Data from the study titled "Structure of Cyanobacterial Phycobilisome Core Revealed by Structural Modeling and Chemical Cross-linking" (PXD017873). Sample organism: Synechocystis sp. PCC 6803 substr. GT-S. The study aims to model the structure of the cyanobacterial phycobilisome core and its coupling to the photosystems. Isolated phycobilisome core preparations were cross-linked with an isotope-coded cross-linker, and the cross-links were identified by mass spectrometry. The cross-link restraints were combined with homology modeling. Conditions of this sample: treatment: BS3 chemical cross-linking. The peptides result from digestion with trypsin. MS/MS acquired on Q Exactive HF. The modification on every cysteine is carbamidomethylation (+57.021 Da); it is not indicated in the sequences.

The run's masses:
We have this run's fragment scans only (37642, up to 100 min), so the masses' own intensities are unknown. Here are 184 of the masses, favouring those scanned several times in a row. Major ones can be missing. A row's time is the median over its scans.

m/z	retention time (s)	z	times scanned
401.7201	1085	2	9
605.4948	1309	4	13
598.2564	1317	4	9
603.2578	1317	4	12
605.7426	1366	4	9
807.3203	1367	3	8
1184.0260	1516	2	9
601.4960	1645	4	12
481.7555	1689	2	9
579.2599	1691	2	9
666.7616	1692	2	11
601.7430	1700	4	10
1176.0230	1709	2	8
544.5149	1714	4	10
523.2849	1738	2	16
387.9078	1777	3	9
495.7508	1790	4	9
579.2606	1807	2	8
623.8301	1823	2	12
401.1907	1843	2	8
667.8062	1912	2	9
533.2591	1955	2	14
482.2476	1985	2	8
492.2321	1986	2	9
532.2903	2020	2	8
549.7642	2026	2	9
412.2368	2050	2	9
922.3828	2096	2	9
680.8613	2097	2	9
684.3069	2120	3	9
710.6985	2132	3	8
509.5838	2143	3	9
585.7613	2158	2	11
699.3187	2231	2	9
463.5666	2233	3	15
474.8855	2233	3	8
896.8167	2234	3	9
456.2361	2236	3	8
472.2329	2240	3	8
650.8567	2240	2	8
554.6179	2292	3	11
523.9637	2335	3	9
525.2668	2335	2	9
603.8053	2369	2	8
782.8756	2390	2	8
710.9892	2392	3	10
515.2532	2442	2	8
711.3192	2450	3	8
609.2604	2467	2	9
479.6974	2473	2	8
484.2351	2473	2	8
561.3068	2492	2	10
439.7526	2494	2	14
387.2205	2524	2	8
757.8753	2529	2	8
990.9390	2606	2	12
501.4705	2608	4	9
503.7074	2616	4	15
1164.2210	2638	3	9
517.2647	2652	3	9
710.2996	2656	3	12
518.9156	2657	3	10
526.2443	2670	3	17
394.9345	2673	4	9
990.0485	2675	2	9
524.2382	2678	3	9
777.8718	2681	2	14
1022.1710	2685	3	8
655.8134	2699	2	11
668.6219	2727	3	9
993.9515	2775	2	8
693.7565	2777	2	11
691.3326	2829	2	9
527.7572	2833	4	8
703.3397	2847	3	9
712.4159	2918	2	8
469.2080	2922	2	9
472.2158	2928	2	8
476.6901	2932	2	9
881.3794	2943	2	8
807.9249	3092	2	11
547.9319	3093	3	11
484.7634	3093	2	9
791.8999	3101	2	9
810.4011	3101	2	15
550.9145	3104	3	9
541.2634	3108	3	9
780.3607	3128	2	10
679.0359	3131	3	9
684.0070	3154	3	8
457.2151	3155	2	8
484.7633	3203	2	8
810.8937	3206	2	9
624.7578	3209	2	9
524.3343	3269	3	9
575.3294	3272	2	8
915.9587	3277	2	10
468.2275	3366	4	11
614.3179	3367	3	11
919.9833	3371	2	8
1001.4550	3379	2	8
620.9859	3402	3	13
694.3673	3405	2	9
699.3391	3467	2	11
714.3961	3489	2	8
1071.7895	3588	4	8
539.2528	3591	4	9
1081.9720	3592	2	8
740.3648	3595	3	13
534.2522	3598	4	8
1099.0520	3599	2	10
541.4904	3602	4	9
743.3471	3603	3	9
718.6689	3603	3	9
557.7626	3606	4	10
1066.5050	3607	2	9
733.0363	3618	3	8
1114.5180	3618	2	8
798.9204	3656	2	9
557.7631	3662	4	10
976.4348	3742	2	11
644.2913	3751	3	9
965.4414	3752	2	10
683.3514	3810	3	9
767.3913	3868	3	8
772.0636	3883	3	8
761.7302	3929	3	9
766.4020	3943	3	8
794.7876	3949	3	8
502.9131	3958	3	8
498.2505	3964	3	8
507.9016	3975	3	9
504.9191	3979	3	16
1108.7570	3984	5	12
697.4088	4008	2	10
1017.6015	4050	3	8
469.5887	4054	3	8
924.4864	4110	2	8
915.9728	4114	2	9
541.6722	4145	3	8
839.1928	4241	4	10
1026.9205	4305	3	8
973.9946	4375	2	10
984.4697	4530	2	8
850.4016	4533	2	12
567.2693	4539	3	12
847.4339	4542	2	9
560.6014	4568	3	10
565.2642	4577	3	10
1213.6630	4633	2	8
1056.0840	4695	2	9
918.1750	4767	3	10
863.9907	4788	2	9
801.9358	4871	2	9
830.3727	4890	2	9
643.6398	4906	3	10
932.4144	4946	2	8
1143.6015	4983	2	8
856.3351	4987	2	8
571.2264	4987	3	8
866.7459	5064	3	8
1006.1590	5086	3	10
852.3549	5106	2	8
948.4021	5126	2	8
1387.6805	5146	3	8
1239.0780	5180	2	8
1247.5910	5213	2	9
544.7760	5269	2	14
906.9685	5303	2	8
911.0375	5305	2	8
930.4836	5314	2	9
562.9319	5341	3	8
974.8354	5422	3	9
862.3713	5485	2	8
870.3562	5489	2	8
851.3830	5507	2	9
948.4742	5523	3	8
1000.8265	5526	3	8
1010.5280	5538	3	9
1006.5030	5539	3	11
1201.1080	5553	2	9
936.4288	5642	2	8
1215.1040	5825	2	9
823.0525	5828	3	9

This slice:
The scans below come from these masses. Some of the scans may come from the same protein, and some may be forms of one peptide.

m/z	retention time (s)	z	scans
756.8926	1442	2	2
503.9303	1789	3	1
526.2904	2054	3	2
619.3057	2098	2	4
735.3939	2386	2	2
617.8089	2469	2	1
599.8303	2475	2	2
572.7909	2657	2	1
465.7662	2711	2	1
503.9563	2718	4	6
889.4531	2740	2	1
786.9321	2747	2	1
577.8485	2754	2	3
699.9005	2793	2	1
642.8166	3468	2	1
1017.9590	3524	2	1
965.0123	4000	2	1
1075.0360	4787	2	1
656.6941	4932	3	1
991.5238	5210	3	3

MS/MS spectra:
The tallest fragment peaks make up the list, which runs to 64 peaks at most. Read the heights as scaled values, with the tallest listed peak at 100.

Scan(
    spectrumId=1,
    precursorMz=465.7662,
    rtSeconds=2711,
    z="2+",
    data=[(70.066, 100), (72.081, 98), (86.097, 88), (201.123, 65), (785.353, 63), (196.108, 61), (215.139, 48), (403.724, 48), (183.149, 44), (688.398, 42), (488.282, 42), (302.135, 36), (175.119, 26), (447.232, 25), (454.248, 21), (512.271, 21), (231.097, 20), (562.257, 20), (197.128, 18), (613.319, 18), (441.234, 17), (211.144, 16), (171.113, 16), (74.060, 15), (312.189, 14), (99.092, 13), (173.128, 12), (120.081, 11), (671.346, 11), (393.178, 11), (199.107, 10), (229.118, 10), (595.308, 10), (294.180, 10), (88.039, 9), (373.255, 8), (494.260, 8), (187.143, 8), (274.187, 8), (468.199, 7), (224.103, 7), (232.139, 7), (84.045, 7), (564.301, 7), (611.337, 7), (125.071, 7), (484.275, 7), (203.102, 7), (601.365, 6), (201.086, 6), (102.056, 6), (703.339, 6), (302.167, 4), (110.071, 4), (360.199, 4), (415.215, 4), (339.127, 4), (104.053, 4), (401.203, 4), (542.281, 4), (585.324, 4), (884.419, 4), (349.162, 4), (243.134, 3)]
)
Possible sequences:
1. EISIDVVR	99%
Source protein: Flotillin family inner membrane protein sll1021 (sll1021, P72929)
Peak annotations: [(175.119, "y1+ +R"), (274.187, "y2+ +V"), (373.255, "y3+ +V"), (488.282, "y4+ +D"), (601.365, "y5+ +I"), (688.398, "y6+ +S"), (243.134, "b2+ +EI"), (102.056, "a1+"), (215.139, "a2+"), (302.167, "a3+"), (415.215, "internal SIDV"), (72.081, "immonium V"), (84.045, "immonium E-H2O"), (86.097, "immonium L/I"), (88.039, "immonium D")]

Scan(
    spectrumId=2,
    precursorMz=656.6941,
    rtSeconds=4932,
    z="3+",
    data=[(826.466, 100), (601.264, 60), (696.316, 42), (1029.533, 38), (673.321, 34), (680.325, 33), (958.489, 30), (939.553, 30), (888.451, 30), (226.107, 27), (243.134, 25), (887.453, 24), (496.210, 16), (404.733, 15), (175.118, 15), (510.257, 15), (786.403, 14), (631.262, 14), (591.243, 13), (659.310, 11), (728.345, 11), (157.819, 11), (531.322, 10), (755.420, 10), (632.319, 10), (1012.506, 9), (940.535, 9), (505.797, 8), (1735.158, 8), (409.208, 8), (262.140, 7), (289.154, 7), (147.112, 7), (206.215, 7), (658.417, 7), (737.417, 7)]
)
Possible sequences:
1. KPEISLSAIAATLYTFDK	99%
Source protein: Slr1028 protein (slr1028, P73139)
Peak annotations: [(147.112, "y1+ +K"), (262.140, "y2+ +D"), (409.208, "y3+ +F"), (510.257, "y4+ +T"), (673.321, "y5+ +Y"), (786.403, "y6+ +L"), (887.453, "y7+ +T"), (958.489, "y8+ +A"), (1029.533, "y9+ +A"), (826.466, "b8+"), (939.553, "b9+ +I"), (505.797, "b10++ +A"), (1012.506, "y9-NH3+"), (737.417, "b7-H2O+"), (404.733, "b8-H2O++"), (243.134, "internal EI")]

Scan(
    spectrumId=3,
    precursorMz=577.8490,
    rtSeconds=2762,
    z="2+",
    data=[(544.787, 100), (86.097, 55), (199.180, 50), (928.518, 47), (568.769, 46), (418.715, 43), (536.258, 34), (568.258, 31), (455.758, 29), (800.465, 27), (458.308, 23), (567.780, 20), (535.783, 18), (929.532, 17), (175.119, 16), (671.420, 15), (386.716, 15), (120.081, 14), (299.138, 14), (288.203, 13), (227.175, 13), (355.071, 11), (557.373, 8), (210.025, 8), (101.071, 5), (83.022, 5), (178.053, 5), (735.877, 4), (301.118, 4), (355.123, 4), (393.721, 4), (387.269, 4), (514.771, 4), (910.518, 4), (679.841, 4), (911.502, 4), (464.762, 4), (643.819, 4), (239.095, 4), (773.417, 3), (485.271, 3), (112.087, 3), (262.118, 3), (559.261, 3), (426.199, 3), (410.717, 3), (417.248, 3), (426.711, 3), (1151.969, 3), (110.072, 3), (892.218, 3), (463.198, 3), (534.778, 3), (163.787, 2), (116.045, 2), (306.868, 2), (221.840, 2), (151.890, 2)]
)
Possible sequences:
1. LIQENVAVLR	98%
Source protein: Slr1841 protein (slr1841, P73409)
Peak annotations: [(175.119, "y1+ +R"), (288.203, "y2+ +L"), (387.269, "y3+ +V"), (458.308, "y4+ +A"), (557.373, "y5+ +V"), (671.420, "y6+ +N"), (800.465, "y7+ +E"), (928.518, "y8+ +Q"), (464.762, "y8++"), (227.175, "b2+ +LI"), (910.518, "y8-H2O+"), (911.502, "y8-NH3+"), (455.758, "y8-H2O++"), (199.180, "a2+"), (86.097, "immonium L/I"), (101.071, "immonium Q"), (112.087, "immonium R-NH3")]

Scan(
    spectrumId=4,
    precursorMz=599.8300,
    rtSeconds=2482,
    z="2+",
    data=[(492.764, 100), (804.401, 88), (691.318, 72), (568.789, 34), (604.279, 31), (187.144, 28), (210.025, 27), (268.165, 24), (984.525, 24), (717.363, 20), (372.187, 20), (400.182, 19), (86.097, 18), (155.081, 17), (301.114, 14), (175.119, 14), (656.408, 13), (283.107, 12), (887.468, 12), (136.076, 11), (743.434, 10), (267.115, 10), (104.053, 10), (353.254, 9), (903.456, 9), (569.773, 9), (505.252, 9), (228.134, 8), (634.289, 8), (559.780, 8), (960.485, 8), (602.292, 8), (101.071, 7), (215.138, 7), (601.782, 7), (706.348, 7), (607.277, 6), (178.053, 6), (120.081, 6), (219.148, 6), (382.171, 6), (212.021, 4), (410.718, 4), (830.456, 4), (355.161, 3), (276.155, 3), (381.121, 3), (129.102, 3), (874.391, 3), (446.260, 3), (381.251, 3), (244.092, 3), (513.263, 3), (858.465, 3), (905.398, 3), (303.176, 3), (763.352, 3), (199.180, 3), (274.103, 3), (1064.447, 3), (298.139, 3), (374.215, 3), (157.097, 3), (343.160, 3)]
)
Possible sequences:
1. TIPGLISNNNR	99%
Source protein: Slr1028 protein (slr1028, P73139)
Peak annotations: [(175.119, "y1+ +R"), (604.279, "y5+"), (717.363, "y6+ +I"), (887.468, "y8+ +GL"), (984.525, "y9+ +P"), (492.764, "y9++"), (215.138, "b2+ +TI"), (187.144, "a2+"), (268.165, "internal IPG"), (381.251, "internal IPGL"), (86.097, "immonium L/I")]

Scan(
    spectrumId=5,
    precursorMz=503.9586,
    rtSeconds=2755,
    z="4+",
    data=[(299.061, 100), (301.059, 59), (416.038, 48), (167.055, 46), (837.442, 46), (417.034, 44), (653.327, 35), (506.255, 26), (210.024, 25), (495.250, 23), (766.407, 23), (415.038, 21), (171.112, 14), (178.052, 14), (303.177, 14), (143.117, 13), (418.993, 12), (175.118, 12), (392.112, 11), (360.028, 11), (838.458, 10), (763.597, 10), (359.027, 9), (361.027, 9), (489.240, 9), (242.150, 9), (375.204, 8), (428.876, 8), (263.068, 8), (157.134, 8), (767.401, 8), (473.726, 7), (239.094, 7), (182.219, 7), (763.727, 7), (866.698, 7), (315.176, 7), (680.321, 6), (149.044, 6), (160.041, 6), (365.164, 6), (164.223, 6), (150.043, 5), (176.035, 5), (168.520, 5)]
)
Possible sequences: not identified

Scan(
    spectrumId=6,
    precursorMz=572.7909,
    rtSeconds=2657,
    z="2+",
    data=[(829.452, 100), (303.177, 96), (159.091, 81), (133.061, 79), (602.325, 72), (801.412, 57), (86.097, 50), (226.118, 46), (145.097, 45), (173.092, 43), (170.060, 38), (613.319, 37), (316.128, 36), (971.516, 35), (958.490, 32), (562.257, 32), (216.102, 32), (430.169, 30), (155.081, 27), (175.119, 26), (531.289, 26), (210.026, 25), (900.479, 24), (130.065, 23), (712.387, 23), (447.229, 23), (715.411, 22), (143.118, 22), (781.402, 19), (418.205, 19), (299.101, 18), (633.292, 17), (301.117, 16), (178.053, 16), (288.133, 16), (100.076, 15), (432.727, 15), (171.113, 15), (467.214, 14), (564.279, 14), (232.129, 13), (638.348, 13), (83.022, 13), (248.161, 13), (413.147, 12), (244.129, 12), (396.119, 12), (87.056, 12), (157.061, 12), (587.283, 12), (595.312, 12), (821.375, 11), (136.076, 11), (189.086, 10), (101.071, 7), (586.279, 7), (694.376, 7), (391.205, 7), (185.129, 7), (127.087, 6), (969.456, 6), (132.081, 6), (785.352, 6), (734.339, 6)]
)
Possible sequences:
1. WENLAIDQR	99%
Source protein: Thylakoid membrane protein slr1949 (slr1949, P74511)
Peak annotations: [(175.119, "y1+ +R"), (303.177, "y2+ +Q"), (418.205, "y3+ +D"), (531.289, "y4+ +I"), (602.325, "y5+ +A"), (715.411, "y6+ +L"), (829.452, "y7+ +N"), (958.490, "y8+ +E"), (316.128, "b2+ +WE"), (430.169, "b3+ +N"), (413.147, "b3-NH3+"), (288.133, "a2+"), (564.279, "parent-NH3++"), (86.097, "immonium L/I"), (87.056, "immonium N"), (101.071, "immonium Q"), (159.091, "immonium W")]

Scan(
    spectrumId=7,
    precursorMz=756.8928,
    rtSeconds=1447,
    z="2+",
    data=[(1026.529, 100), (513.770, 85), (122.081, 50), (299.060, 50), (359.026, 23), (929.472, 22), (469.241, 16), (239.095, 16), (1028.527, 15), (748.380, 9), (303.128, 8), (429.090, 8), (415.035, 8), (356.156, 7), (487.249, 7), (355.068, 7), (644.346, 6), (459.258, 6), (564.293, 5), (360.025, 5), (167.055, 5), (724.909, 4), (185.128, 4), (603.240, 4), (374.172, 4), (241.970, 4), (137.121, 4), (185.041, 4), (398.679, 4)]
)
Possible sequences:
1. IASNTPPSTAGQVNR	90%
Source protein: Slr1028 protein (slr1028, P73139)
Peak annotations: [(644.346, "y6+"), (929.472, "y9+ +PST"), (1026.529, "y10+ +P"), (513.770, "y10++"), (564.293, "y11++ +T"), (185.128, "b2+ +IA"), (487.249, "b5+ +SNT"), (469.241, "b5-H2O+"), (459.258, "a5+"), (748.380, "parent-NH3++"), (303.128, "internal SNT")]

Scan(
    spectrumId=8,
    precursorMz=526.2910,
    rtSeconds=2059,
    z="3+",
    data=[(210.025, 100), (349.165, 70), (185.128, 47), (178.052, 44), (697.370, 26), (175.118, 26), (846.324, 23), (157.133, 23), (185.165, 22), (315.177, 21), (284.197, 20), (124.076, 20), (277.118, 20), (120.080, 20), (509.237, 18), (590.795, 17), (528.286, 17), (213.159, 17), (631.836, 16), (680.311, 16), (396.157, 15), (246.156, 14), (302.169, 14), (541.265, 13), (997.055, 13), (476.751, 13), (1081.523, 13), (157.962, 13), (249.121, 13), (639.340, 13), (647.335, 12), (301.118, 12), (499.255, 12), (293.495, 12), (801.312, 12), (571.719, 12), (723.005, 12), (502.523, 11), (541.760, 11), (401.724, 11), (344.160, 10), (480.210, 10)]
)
Possible sequences:
1. LAVIVAQQDAQQHR	90%
Source protein: Flotillin family inner membrane protein sll1021 (sll1021, P72929)
Peak annotations: [(175.118, "y1+ +R"), (639.340, "y5+"), (1081.523, "y9+"), (541.265, "y9++"), (590.795, "y10++ +V"), (647.335, "y11++ +I"), (185.128, "b2+ +LA"), (284.197, "b3+ +V"), (157.133, "a2+")]

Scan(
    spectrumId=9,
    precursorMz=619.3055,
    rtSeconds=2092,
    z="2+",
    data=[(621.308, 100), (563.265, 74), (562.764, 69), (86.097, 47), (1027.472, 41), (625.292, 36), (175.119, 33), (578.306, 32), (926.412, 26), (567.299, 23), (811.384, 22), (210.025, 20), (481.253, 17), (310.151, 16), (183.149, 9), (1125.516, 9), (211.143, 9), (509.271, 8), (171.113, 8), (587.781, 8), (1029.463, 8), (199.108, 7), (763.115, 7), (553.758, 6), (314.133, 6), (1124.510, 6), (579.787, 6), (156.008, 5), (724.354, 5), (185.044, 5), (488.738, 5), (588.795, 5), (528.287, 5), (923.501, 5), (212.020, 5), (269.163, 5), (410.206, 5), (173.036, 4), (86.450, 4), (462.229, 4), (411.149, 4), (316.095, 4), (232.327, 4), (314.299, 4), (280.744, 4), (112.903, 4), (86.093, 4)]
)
Possible sequences:
1. IPTDSVYTADR	99%
Source protein: Slr1028 protein (slr1028, P73139)
Peak annotations: [(175.119, "y1+ +R"), (462.229, "y4+ +TAD"), (625.292, "y5+ +Y"), (724.354, "y6+ +V"), (811.384, "y7+ +S"), (926.412, "y8+ +D"), (1027.472, "y9+ +T"), (1124.510, "y10+ +P"), (562.764, "y10++"), (211.143, "b2+ +IP"), (553.758, "y10-H2O++"), (183.149, "a2+"), (171.113, "internal PT-CO"), (199.108, "internal PT"), (314.133, "internal PTD"), (86.097, "immonium L/I"), (563.265, "y10++ 13C")]

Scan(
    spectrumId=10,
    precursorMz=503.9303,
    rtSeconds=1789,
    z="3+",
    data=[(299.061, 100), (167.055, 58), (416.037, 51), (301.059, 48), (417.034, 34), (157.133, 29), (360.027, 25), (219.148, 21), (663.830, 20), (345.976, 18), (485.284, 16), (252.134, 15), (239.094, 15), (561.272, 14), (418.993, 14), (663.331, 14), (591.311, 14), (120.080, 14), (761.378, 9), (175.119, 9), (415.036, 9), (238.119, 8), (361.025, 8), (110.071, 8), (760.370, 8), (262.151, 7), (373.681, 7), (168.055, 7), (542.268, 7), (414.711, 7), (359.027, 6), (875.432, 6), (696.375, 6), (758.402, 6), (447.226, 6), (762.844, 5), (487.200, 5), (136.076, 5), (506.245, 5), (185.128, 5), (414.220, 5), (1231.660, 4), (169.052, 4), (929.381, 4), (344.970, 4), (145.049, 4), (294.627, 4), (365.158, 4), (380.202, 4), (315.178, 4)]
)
Possible sequences:
1. AIIEAHNSLSNANR	90%
Source protein: Flotillin family inner membrane protein sll1021 (sll1021, P72929)
Peak annotations: [(175.119, "y1+ +R"), (561.272, "y5+"), (875.432, "y8+ +NSL"), (542.268, "y10++ +AH"), (663.331, "y12++ +IE"), (185.128, "b2+ +AI"), (157.133, "a2+"), (110.071, "immonium H"), (663.830, "y12++ 13C")]

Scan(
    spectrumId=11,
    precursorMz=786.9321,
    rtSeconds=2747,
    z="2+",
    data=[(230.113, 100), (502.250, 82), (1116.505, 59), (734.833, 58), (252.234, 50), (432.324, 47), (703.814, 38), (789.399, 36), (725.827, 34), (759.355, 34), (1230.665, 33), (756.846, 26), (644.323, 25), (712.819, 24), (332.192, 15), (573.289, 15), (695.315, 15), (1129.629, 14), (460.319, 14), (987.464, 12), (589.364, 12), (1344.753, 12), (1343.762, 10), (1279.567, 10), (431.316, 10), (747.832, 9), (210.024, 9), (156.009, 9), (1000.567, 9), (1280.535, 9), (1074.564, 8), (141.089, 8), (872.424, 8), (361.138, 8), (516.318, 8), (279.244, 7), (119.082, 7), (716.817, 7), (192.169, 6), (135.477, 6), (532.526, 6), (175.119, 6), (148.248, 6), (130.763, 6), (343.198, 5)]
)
Possible sequences:
1. TQITEQTAAIAIANK	90%
Source protein: Flotillin family inner membrane protein sll1021 (sll1021, P72929)
Peak annotations: [(332.192, "y3+ +ANK"), (516.318, "y5+ +AI"), (1000.567, "y10+"), (1129.629, "y11+ +E"), (1230.665, "y12+ +T"), (1343.762, "y13+ +I"), (230.113, "b2+ +TQ"), (343.198, "b3+ +I"), (573.289, "b5+ +TE")]

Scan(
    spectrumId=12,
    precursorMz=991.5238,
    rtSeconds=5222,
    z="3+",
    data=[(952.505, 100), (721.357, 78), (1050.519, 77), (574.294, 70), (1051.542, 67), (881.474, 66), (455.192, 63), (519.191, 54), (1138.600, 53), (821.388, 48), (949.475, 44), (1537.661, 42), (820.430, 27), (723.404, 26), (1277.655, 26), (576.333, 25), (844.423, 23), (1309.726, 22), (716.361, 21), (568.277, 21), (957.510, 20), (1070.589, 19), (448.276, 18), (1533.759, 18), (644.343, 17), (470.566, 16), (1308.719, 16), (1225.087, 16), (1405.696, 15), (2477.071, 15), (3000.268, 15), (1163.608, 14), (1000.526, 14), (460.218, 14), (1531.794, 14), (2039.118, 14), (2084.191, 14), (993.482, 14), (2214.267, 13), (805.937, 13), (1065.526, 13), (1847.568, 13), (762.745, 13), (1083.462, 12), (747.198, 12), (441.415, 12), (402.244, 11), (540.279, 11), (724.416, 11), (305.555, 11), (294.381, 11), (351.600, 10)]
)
Possible sequences:
1. IAEPYAQALIGLAQQQNLTEVFGDNLR	98%
Source protein: ATP synthase subunit delta (atpH, P27180)
Peak annotations: [(402.244, "y3+ +NLR"), (721.357, "y6+ +FGD"), (820.430, "y7+ +V"), (949.475, "y8+ +E"), (1050.519, "y9+ +T"), (1163.608, "y10+ +L"), (1277.655, "y11+ +N"), (1405.696, "y12+ +Q"), (1533.759, "y13+ +Q"), (574.294, "b5+"), (844.423, "b8+ +AQA"), (957.510, "b9+ +L"), (1070.589, "b10+ +I"), (460.218, "internal PYAQ"), (644.343, "internal PYAQAL")]

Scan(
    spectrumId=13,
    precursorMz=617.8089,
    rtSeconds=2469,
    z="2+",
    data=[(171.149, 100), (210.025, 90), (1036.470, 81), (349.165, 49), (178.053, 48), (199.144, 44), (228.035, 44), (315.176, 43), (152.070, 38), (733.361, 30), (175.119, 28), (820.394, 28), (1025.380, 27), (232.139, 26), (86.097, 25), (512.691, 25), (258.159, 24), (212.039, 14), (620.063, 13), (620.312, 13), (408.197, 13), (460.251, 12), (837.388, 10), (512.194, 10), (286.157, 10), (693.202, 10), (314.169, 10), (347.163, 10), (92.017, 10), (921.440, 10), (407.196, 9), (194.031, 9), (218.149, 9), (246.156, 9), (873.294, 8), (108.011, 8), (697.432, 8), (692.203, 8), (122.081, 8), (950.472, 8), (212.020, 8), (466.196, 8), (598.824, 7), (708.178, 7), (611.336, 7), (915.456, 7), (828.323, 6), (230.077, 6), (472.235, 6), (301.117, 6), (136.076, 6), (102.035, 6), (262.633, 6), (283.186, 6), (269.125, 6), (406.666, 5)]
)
Possible sequences:
1. VVDTSCIIDGR	99%
Source protein: Uncharacterized PIN and TRAM-domain containing protein slr1972 (slr1972, P74117)
Peak annotations: [(175.119, "y1+ +R"), (232.139, "y2+ +G"), (347.163, "y3+ +D"), (460.251, "y4+ +I"), (733.361, "y6+ +CI"), (820.394, "y7+ +S"), (921.440, "y8+ +T"), (1036.470, "y9+ +D"), (199.144, "b2+ +VV"), (314.169, "b3+ +D"), (171.149, "a2+"), (86.097, "immonium L/I")]

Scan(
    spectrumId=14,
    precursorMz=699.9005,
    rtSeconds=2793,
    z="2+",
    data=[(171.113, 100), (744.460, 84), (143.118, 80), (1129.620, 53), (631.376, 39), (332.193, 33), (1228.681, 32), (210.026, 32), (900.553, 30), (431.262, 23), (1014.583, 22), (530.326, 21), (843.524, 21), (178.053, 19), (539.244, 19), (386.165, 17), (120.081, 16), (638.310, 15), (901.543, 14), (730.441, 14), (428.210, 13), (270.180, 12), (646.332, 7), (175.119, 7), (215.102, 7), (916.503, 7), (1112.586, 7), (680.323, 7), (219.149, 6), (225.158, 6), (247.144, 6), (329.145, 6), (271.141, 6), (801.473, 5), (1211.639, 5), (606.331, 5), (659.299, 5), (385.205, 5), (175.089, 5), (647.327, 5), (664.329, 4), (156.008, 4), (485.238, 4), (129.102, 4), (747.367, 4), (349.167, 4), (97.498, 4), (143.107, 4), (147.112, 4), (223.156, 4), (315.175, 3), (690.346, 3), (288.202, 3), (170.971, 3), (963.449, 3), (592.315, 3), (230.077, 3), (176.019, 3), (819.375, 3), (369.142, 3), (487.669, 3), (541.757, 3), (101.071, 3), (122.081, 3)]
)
Possible sequences:
1. AVVDNGVITVVGQK	99%
Source protein: Slr1028 protein (slr1028, P73139)
Peak annotations: [(147.112, "y1+ +K"), (332.193, "y3+ +GQ"), (431.262, "y4+ +V"), (530.326, "y5+ +V"), (631.376, "y6+ +T"), (744.460, "y7+ +I"), (843.524, "y8+ +V"), (900.553, "y9+ +G"), (1014.583, "y10+ +N"), (1129.620, "y11+ +D"), (1228.681, "y12+ +V"), (171.113, "b2+ +AV"), (270.180, "b3+ +V"), (385.205, "b4+ +D"), (129.102, "y1-H2O+"), (1112.586, "y11-NH3+"), (1211.639, "y12-NH3+"), (606.331, "y12-NH3++"), (539.244, "b6-NH3+"), (638.310, "b7-NH3+"), (143.118, "a2+"), (215.102, "internal VD"), (230.077, "internal DN"), (271.141, "internal NGV"), (329.145, "internal VDN"), (386.165, "internal VDNG"), (428.210, "internal VVDN"), (101.071, "immonium Q")]

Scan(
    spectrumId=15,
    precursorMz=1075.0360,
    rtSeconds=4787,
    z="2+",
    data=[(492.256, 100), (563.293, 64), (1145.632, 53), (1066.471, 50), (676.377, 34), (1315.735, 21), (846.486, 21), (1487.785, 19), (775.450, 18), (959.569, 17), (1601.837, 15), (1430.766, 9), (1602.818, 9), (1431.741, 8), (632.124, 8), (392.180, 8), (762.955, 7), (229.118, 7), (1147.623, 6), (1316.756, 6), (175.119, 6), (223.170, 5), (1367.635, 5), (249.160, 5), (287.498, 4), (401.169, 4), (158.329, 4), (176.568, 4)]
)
Possible sequences:
1. DIGDFNGDGIADLAVLAPGYR	99%
Source protein: Slr1028 protein (slr1028, P73139)
Peak annotations: [(175.119, "y1+ +R"), (492.256, "y4+ +PGY"), (563.293, "y5+ +A"), (676.377, "y6+ +L"), (775.450, "y7+ +V"), (846.486, "y8+ +A"), (959.569, "y9+ +L"), (1145.632, "y11+ +AD"), (1315.735, "y13+ +GI"), (1430.766, "y14+ +D"), (1487.785, "y15+ +G"), (1601.837, "y16+ +N"), (229.118, "b2+ +DI"), (401.169, "b4+ +GD")]

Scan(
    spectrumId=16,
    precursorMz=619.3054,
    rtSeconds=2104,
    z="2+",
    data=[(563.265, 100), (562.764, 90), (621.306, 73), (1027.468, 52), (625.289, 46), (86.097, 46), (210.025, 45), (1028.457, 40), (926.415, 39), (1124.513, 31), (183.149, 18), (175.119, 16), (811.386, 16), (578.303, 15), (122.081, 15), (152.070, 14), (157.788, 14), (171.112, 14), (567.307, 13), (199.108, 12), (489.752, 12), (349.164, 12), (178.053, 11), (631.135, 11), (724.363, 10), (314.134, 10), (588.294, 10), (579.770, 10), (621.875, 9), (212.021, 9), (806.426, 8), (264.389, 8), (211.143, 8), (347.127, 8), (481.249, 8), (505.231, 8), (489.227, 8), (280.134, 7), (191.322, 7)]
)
Same precursor as scan 9 and at about the same time. Recurring here: that scan's y1+, y5+, y6+, y7+, y8+, y9+, y10+ and y10++.
Possible sequences:
1. IPTDSVYTADR	99%
Source protein: Slr1028 protein (slr1028, P73139)
Peak annotations: [(175.119, "y1+ +R"), (625.289, "y5+"), (724.363, "y6+ +V"), (811.386, "y7+ +S"), (926.415, "y8+ +D"), (1027.468, "y9+ +T"), (1124.513, "y10+ +P"), (562.764, "y10++"), (211.143, "b2+ +IP"), (505.231, "y9-H2O++"), (183.149, "a2+"), (171.112, "internal PT-CO"), (199.108, "internal PT"), (314.134, "internal PTD"), (86.097, "immonium L/I"), (563.265, "y10++ 13C")]

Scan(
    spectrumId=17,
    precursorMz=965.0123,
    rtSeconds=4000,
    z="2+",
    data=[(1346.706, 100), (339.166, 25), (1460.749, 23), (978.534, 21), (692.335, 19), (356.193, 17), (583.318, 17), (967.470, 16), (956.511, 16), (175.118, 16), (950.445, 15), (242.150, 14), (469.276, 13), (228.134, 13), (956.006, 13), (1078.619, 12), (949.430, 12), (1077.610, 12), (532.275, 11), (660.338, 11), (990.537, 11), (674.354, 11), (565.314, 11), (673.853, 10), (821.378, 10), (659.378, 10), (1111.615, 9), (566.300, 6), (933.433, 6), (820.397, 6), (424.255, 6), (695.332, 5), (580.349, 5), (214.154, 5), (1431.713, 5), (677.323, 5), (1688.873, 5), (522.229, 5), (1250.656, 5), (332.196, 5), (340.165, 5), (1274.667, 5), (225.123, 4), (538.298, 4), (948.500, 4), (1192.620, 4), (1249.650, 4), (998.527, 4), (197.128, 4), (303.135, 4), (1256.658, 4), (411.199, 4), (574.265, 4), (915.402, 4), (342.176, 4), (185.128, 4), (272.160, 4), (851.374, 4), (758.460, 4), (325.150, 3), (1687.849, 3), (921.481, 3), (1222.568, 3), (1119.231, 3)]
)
Possible sequences:
1. QINLNPGDVGYVQAALTR	98%
Source protein: Slr1028 protein (slr1028, P73139)
Peak annotations: [(175.118, "y1+ +R"), (659.378, "y6+"), (758.460, "y7+ +V"), (978.534, "y9+ +GY"), (1077.610, "y10+ +V"), (1192.620, "y11+ +D"), (1249.650, "y12+ +G"), (1346.706, "y13+ +P"), (673.853, "y13++"), (1460.749, "y14+ +N"), (242.150, "b2+ +QI"), (356.193, "b3+ +N"), (469.276, "b4+ +L"), (583.318, "b5+ +N"), (225.123, "b2-NH3+"), (339.166, "b3-NH3+"), (565.314, "b5-H2O+"), (566.300, "b5-NH3+"), (214.154, "a2+"), (956.006, "parent-H2O++"), (956.511, "parent-NH3++"), (185.128, "internal AL"), (228.134, "internal IN"), (342.176, "internal NLN"), (674.354, "y13++ 13C"), (1078.619, "y10+ 13C"), (1250.656, "y12+ 13C")]

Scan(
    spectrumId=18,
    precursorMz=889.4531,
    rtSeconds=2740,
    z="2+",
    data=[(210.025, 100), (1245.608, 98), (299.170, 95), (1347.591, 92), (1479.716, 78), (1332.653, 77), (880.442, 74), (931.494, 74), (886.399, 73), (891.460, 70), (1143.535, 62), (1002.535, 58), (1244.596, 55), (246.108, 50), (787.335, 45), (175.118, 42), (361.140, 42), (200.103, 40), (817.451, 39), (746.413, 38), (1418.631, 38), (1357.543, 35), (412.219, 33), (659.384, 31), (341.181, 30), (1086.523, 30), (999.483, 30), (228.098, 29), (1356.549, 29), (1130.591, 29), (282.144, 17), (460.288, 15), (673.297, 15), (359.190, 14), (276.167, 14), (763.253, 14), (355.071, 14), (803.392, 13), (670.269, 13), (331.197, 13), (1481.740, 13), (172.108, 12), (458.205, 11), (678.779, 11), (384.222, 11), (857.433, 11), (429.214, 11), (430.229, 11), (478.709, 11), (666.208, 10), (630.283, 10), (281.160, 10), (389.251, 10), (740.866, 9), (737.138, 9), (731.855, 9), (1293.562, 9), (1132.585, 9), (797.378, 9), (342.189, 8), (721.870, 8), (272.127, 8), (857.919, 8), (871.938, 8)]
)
Possible sequences:
1. QAVFSDQANASAQALTR	90%
Source protein: Slr1028 protein (slr1028, P73139)
Peak annotations: [(175.118, "y1+ +R"), (276.167, "y2+ +T"), (389.251, "y3+ +L"), (460.288, "y4+ +A"), (659.384, "y6+ +AQ"), (746.413, "y7+ +S"), (817.451, "y8+ +A"), (931.494, "y9+ +N"), (1002.535, "y10+ +A"), (1130.591, "y11+ +Q"), (1245.608, "y12+ +D"), (1332.653, "y13+ +S"), (1479.716, "y14+ +F"), (200.103, "b2+ +QA"), (299.170, "b3+ +V"), (731.855, "y14-NH3++"), (281.160, "b3-H2O+"), (282.144, "b3-NH3+"), (429.214, "b4-NH3+"), (630.283, "b6-H2O+"), (172.108, "a2+"), (880.442, "parent-H2O++"), (384.222, "internal AQAL")]

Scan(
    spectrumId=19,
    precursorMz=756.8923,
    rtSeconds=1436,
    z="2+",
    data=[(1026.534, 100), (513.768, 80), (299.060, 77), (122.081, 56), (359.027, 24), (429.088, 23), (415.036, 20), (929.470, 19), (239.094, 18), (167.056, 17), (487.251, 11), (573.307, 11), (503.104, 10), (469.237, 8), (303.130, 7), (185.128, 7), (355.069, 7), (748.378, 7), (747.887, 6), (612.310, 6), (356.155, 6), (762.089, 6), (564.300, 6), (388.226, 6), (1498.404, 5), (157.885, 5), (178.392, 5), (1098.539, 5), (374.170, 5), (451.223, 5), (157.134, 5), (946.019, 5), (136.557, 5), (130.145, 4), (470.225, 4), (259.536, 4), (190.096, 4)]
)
The same precursor as scan 7 and at about the same time. The peaks in common include that scan's b2+, b5+, y9+, y10+, y10++ and y11++.
Possible sequences:
1. IASNTPPSTAGQVNR	90%
Source protein: Slr1028 protein (slr1028, P73139)
Peak annotations: [(388.226, "y3+ +VNR"), (573.307, "y5+ +GQ"), (929.470, "y9+"), (1026.534, "y10+ +P"), (513.768, "y10++"), (564.300, "y11++ +T"), (185.128, "b2+ +IA"), (487.251, "b5+ +SNT"), (612.310, "y12-H2O++"), (469.237, "b5-H2O+"), (470.225, "b5-NH3+"), (157.134, "a2+"), (747.887, "parent-H2O++"), (748.378, "parent-NH3++"), (303.130, "internal SNT")]

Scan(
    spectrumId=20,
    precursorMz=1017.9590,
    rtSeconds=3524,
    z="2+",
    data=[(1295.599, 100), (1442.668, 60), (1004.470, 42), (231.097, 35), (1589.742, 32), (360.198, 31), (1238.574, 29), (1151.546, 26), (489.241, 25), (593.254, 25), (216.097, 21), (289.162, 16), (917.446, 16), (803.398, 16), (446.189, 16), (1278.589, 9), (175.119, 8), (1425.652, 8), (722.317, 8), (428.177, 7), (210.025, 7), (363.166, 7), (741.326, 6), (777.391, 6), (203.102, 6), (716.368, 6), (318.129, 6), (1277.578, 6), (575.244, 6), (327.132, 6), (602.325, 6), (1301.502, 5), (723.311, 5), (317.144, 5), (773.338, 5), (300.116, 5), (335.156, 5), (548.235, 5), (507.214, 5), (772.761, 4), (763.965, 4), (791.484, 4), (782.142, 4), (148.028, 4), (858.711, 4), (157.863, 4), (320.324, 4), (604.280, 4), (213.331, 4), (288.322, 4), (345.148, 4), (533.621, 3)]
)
Possible sequences:
1. TESQFFGSFSNSNLEANR	99%
Source protein: Slr1028 protein (slr1028, P73139)
Peak annotations: [(175.119, "y1+ +R"), (289.162, "y2+ +N"), (360.198, "y3+ +A"), (489.241, "y4+ +E"), (602.325, "y5+ +L"), (716.368, "y6+ +N"), (803.398, "y7+ +S"), (917.446, "y8+ +N"), (1004.470, "y9+ +S"), (1151.546, "y10+ +F"), (1238.574, "y11+ +S"), (1295.599, "y12+ +G"), (1442.668, "y13+ +F"), (1589.742, "y14+ +F"), (231.097, "b2+ +TE"), (318.129, "b3+ +S"), (446.189, "b4+ +Q"), (593.254, "b5+ +F"), (1277.578, "y12-H2O+"), (1425.652, "y13-NH3+"), (300.116, "b3-H2O+"), (428.177, "b4-H2O+"), (575.244, "b5-H2O+"), (722.317, "b6-H2O+"), (203.102, "a2+"), (216.097, "internal SQ"), (363.166, "internal SQF")]

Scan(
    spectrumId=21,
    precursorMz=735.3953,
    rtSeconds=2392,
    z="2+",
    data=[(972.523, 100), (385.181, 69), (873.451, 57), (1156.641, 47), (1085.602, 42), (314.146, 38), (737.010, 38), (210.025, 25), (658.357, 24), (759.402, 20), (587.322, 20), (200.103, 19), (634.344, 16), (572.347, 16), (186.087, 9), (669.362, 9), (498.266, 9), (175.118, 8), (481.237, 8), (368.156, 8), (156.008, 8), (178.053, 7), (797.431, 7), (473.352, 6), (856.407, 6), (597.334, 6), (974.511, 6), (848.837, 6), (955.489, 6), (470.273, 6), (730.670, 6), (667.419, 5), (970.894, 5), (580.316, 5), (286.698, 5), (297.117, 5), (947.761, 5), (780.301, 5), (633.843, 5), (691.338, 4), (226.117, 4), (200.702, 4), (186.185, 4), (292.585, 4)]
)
Possible sequences:
1. NAQAIVNTAGQNIR	99%
Source protein: Slr1028 protein (slr1028, P73139)
Peak annotations: [(175.118, "y1+ +R"), (587.322, "y5+"), (658.357, "y6+ +A"), (759.402, "y7+ +T"), (873.451, "y8+ +N"), (972.523, "y9+ +V"), (1085.602, "y10+ +I"), (1156.641, "y11+ +A"), (186.087, "b2+ +NA"), (314.146, "b3+ +Q"), (385.181, "b4+ +A"), (498.266, "b5+ +I"), (597.334, "b6+ +V"), (955.489, "y9-NH3+"), (633.843, "y12-H2O++"), (634.344, "y12-NH3++"), (669.362, "y13-H2O++"), (297.117, "b3-NH3+"), (368.156, "b4-NH3+"), (481.237, "b5-NH3+"), (470.273, "a5+"), (200.103, "internal AQ")]

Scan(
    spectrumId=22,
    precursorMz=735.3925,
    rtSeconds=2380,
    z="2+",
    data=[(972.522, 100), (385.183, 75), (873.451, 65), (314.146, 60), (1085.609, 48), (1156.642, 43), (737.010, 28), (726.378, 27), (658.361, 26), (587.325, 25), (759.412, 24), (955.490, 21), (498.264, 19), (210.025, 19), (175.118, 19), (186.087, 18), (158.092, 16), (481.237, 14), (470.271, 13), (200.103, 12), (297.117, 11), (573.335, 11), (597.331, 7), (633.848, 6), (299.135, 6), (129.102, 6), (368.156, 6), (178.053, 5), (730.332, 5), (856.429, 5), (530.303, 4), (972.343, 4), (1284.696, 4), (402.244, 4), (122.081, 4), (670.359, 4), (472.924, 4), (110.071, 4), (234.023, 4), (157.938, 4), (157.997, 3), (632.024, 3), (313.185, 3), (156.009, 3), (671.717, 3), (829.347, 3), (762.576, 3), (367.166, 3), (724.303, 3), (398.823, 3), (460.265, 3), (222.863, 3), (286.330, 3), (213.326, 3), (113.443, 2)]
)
Same precursor as scan 21 and at about the same time. The peaks in common include scan 21's y1+, y5+, y6+, y7+, y8+, y9+, y10+ and y11+.
Possible sequences:
1. NAQAIVNTAGQNIR	99%
Source protein: Slr1028 protein (slr1028, P73139)
Peak annotations: [(175.118, "y1+ +R"), (402.244, "y3+ +NI"), (530.303, "y4+ +Q"), (587.325, "y5+ +G"), (658.361, "y6+ +A"), (759.412, "y7+ +T"), (873.451, "y8+ +N"), (972.522, "y9+ +V"), (1085.609, "y10+ +I"), (1156.642, "y11+ +A"), (1284.696, "y12+ +Q"), (186.087, "b2+ +NA"), (314.146, "b3+ +Q"), (385.183, "b4+ +A"), (498.264, "b5+ +I"), (597.331, "b6+ +V"), (856.429, "y8-NH3+"), (955.490, "y9-NH3+"), (633.848, "y12-H2O++"), (297.117, "b3-NH3+"), (368.156, "b4-NH3+"), (481.237, "b5-NH3+"), (158.092, "a2+"), (470.271, "a5+"), (200.103, "internal AQ"), (313.185, "internal QAI")]

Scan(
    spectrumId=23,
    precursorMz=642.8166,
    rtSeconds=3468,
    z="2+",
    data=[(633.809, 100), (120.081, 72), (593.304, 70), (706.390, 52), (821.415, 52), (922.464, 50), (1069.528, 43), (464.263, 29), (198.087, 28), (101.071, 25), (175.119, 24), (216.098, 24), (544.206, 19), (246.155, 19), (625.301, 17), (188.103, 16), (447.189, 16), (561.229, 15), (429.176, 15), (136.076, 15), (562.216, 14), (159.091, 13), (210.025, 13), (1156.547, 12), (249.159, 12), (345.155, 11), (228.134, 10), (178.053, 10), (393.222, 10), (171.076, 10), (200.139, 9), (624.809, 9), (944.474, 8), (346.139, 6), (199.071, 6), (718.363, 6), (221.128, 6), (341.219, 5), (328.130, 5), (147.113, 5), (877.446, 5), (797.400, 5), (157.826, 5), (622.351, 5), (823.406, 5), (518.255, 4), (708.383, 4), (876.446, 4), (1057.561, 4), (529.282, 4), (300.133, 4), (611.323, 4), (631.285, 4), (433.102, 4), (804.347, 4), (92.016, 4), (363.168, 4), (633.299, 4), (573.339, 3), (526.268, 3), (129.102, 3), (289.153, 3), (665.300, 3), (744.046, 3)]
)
Possible sequences:
1. QSFTDIEAFAR	99%
Source protein: Slr1028 protein (slr1028, P73139)
Peak annotations: [(175.119, "y1+ +R"), (246.155, "y2+ +A"), (393.222, "y3+ +F"), (464.263, "y4+ +A"), (593.304, "y5+ +E"), (706.390, "y6+ +I"), (821.415, "y7+ +D"), (922.464, "y8+ +T"), (1069.528, "y9+ +F"), (216.098, "b2+ +QS"), (363.168, "b3+ +F"), (526.268, "y9-H2O++"), (198.087, "b2-H2O+"), (199.071, "b2-NH3+"), (345.155, "b3-H2O+"), (346.139, "b3-NH3+"), (447.189, "b4-NH3+"), (561.229, "b5-H2O+"), (562.216, "b5-NH3+"), (804.347, "b7-NH3+"), (101.071, "a1+"), (188.103, "a2+"), (633.809, "parent-H2O++"), (120.081, "immonium F")]

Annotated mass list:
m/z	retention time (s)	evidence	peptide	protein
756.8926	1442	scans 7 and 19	IASNTPPSTAGQVNR	Slr1028 protein (P73139)
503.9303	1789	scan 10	AIIEAHNSLSNANR	sll1021
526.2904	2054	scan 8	LAVIVAQQDAQQHR	sll1021
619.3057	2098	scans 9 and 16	IPTDSVYTADR	Slr1028 protein (P73139)
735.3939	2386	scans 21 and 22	NAQAIVNTAGQNIR	Slr1028 protein (P73139)
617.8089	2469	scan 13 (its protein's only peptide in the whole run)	VVDTSCIIDGR	slr1972 (rests on one peptide)
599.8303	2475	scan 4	TIPGLISNNNR	Slr1028 protein (P73139)
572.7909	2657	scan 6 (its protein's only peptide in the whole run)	WENLAIDQR	slr1949 (rests on one peptide)
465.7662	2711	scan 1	EISIDVVR	sll1021
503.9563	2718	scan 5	no label	-
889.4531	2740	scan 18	QAVFSDQANASAQALTR	Slr1028 protein (P73139)
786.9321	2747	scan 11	TQITEQTAAIAIANK	sll1021
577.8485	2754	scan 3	LIQENVAVLR	Slr1841 protein (P73409)
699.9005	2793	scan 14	AVVDNGVITVVGQK	Slr1028 protein (P73139)
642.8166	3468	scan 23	QSFTDIEAFAR	Slr1028 protein (P73139)
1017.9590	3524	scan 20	TESQFFGSFSNSNLEANR	Slr1028 protein (P73139)
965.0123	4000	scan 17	QINLNPGDVGYVQAALTR	Slr1028 protein (P73139)
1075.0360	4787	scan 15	DIGDFNGDGIADLAVLAPGYR	Slr1028 protein (P73139)
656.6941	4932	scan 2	KPEISLSAIAATLYTFDK	Slr1028 protein (P73139)
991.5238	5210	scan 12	IAEPYAQALIGLAQQQNLTEVFGDNLR	atpH

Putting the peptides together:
- Scans 1, 8, 10 and 11: 4 peptides of Flotillin family inner membrane protein sll1021 (sll1021, P72929). These scans cover residues 129-136, 427-441, 474-487 and 539-552 of its 673 residues.
- Scans 2, 4, 7, 9, 14, 15, 16, 17, 18, 19, 20, 21, 22 and 23: 11 peptides of Slr1028 protein (slr1028, P73139). These scans cover residues 44-57, 130-143, 339-356, 776-790, 3003-3023, 3488-3498, 3640-3650, 3707-3723, 3728-3756 and 3847-3864 of its 3972 residues.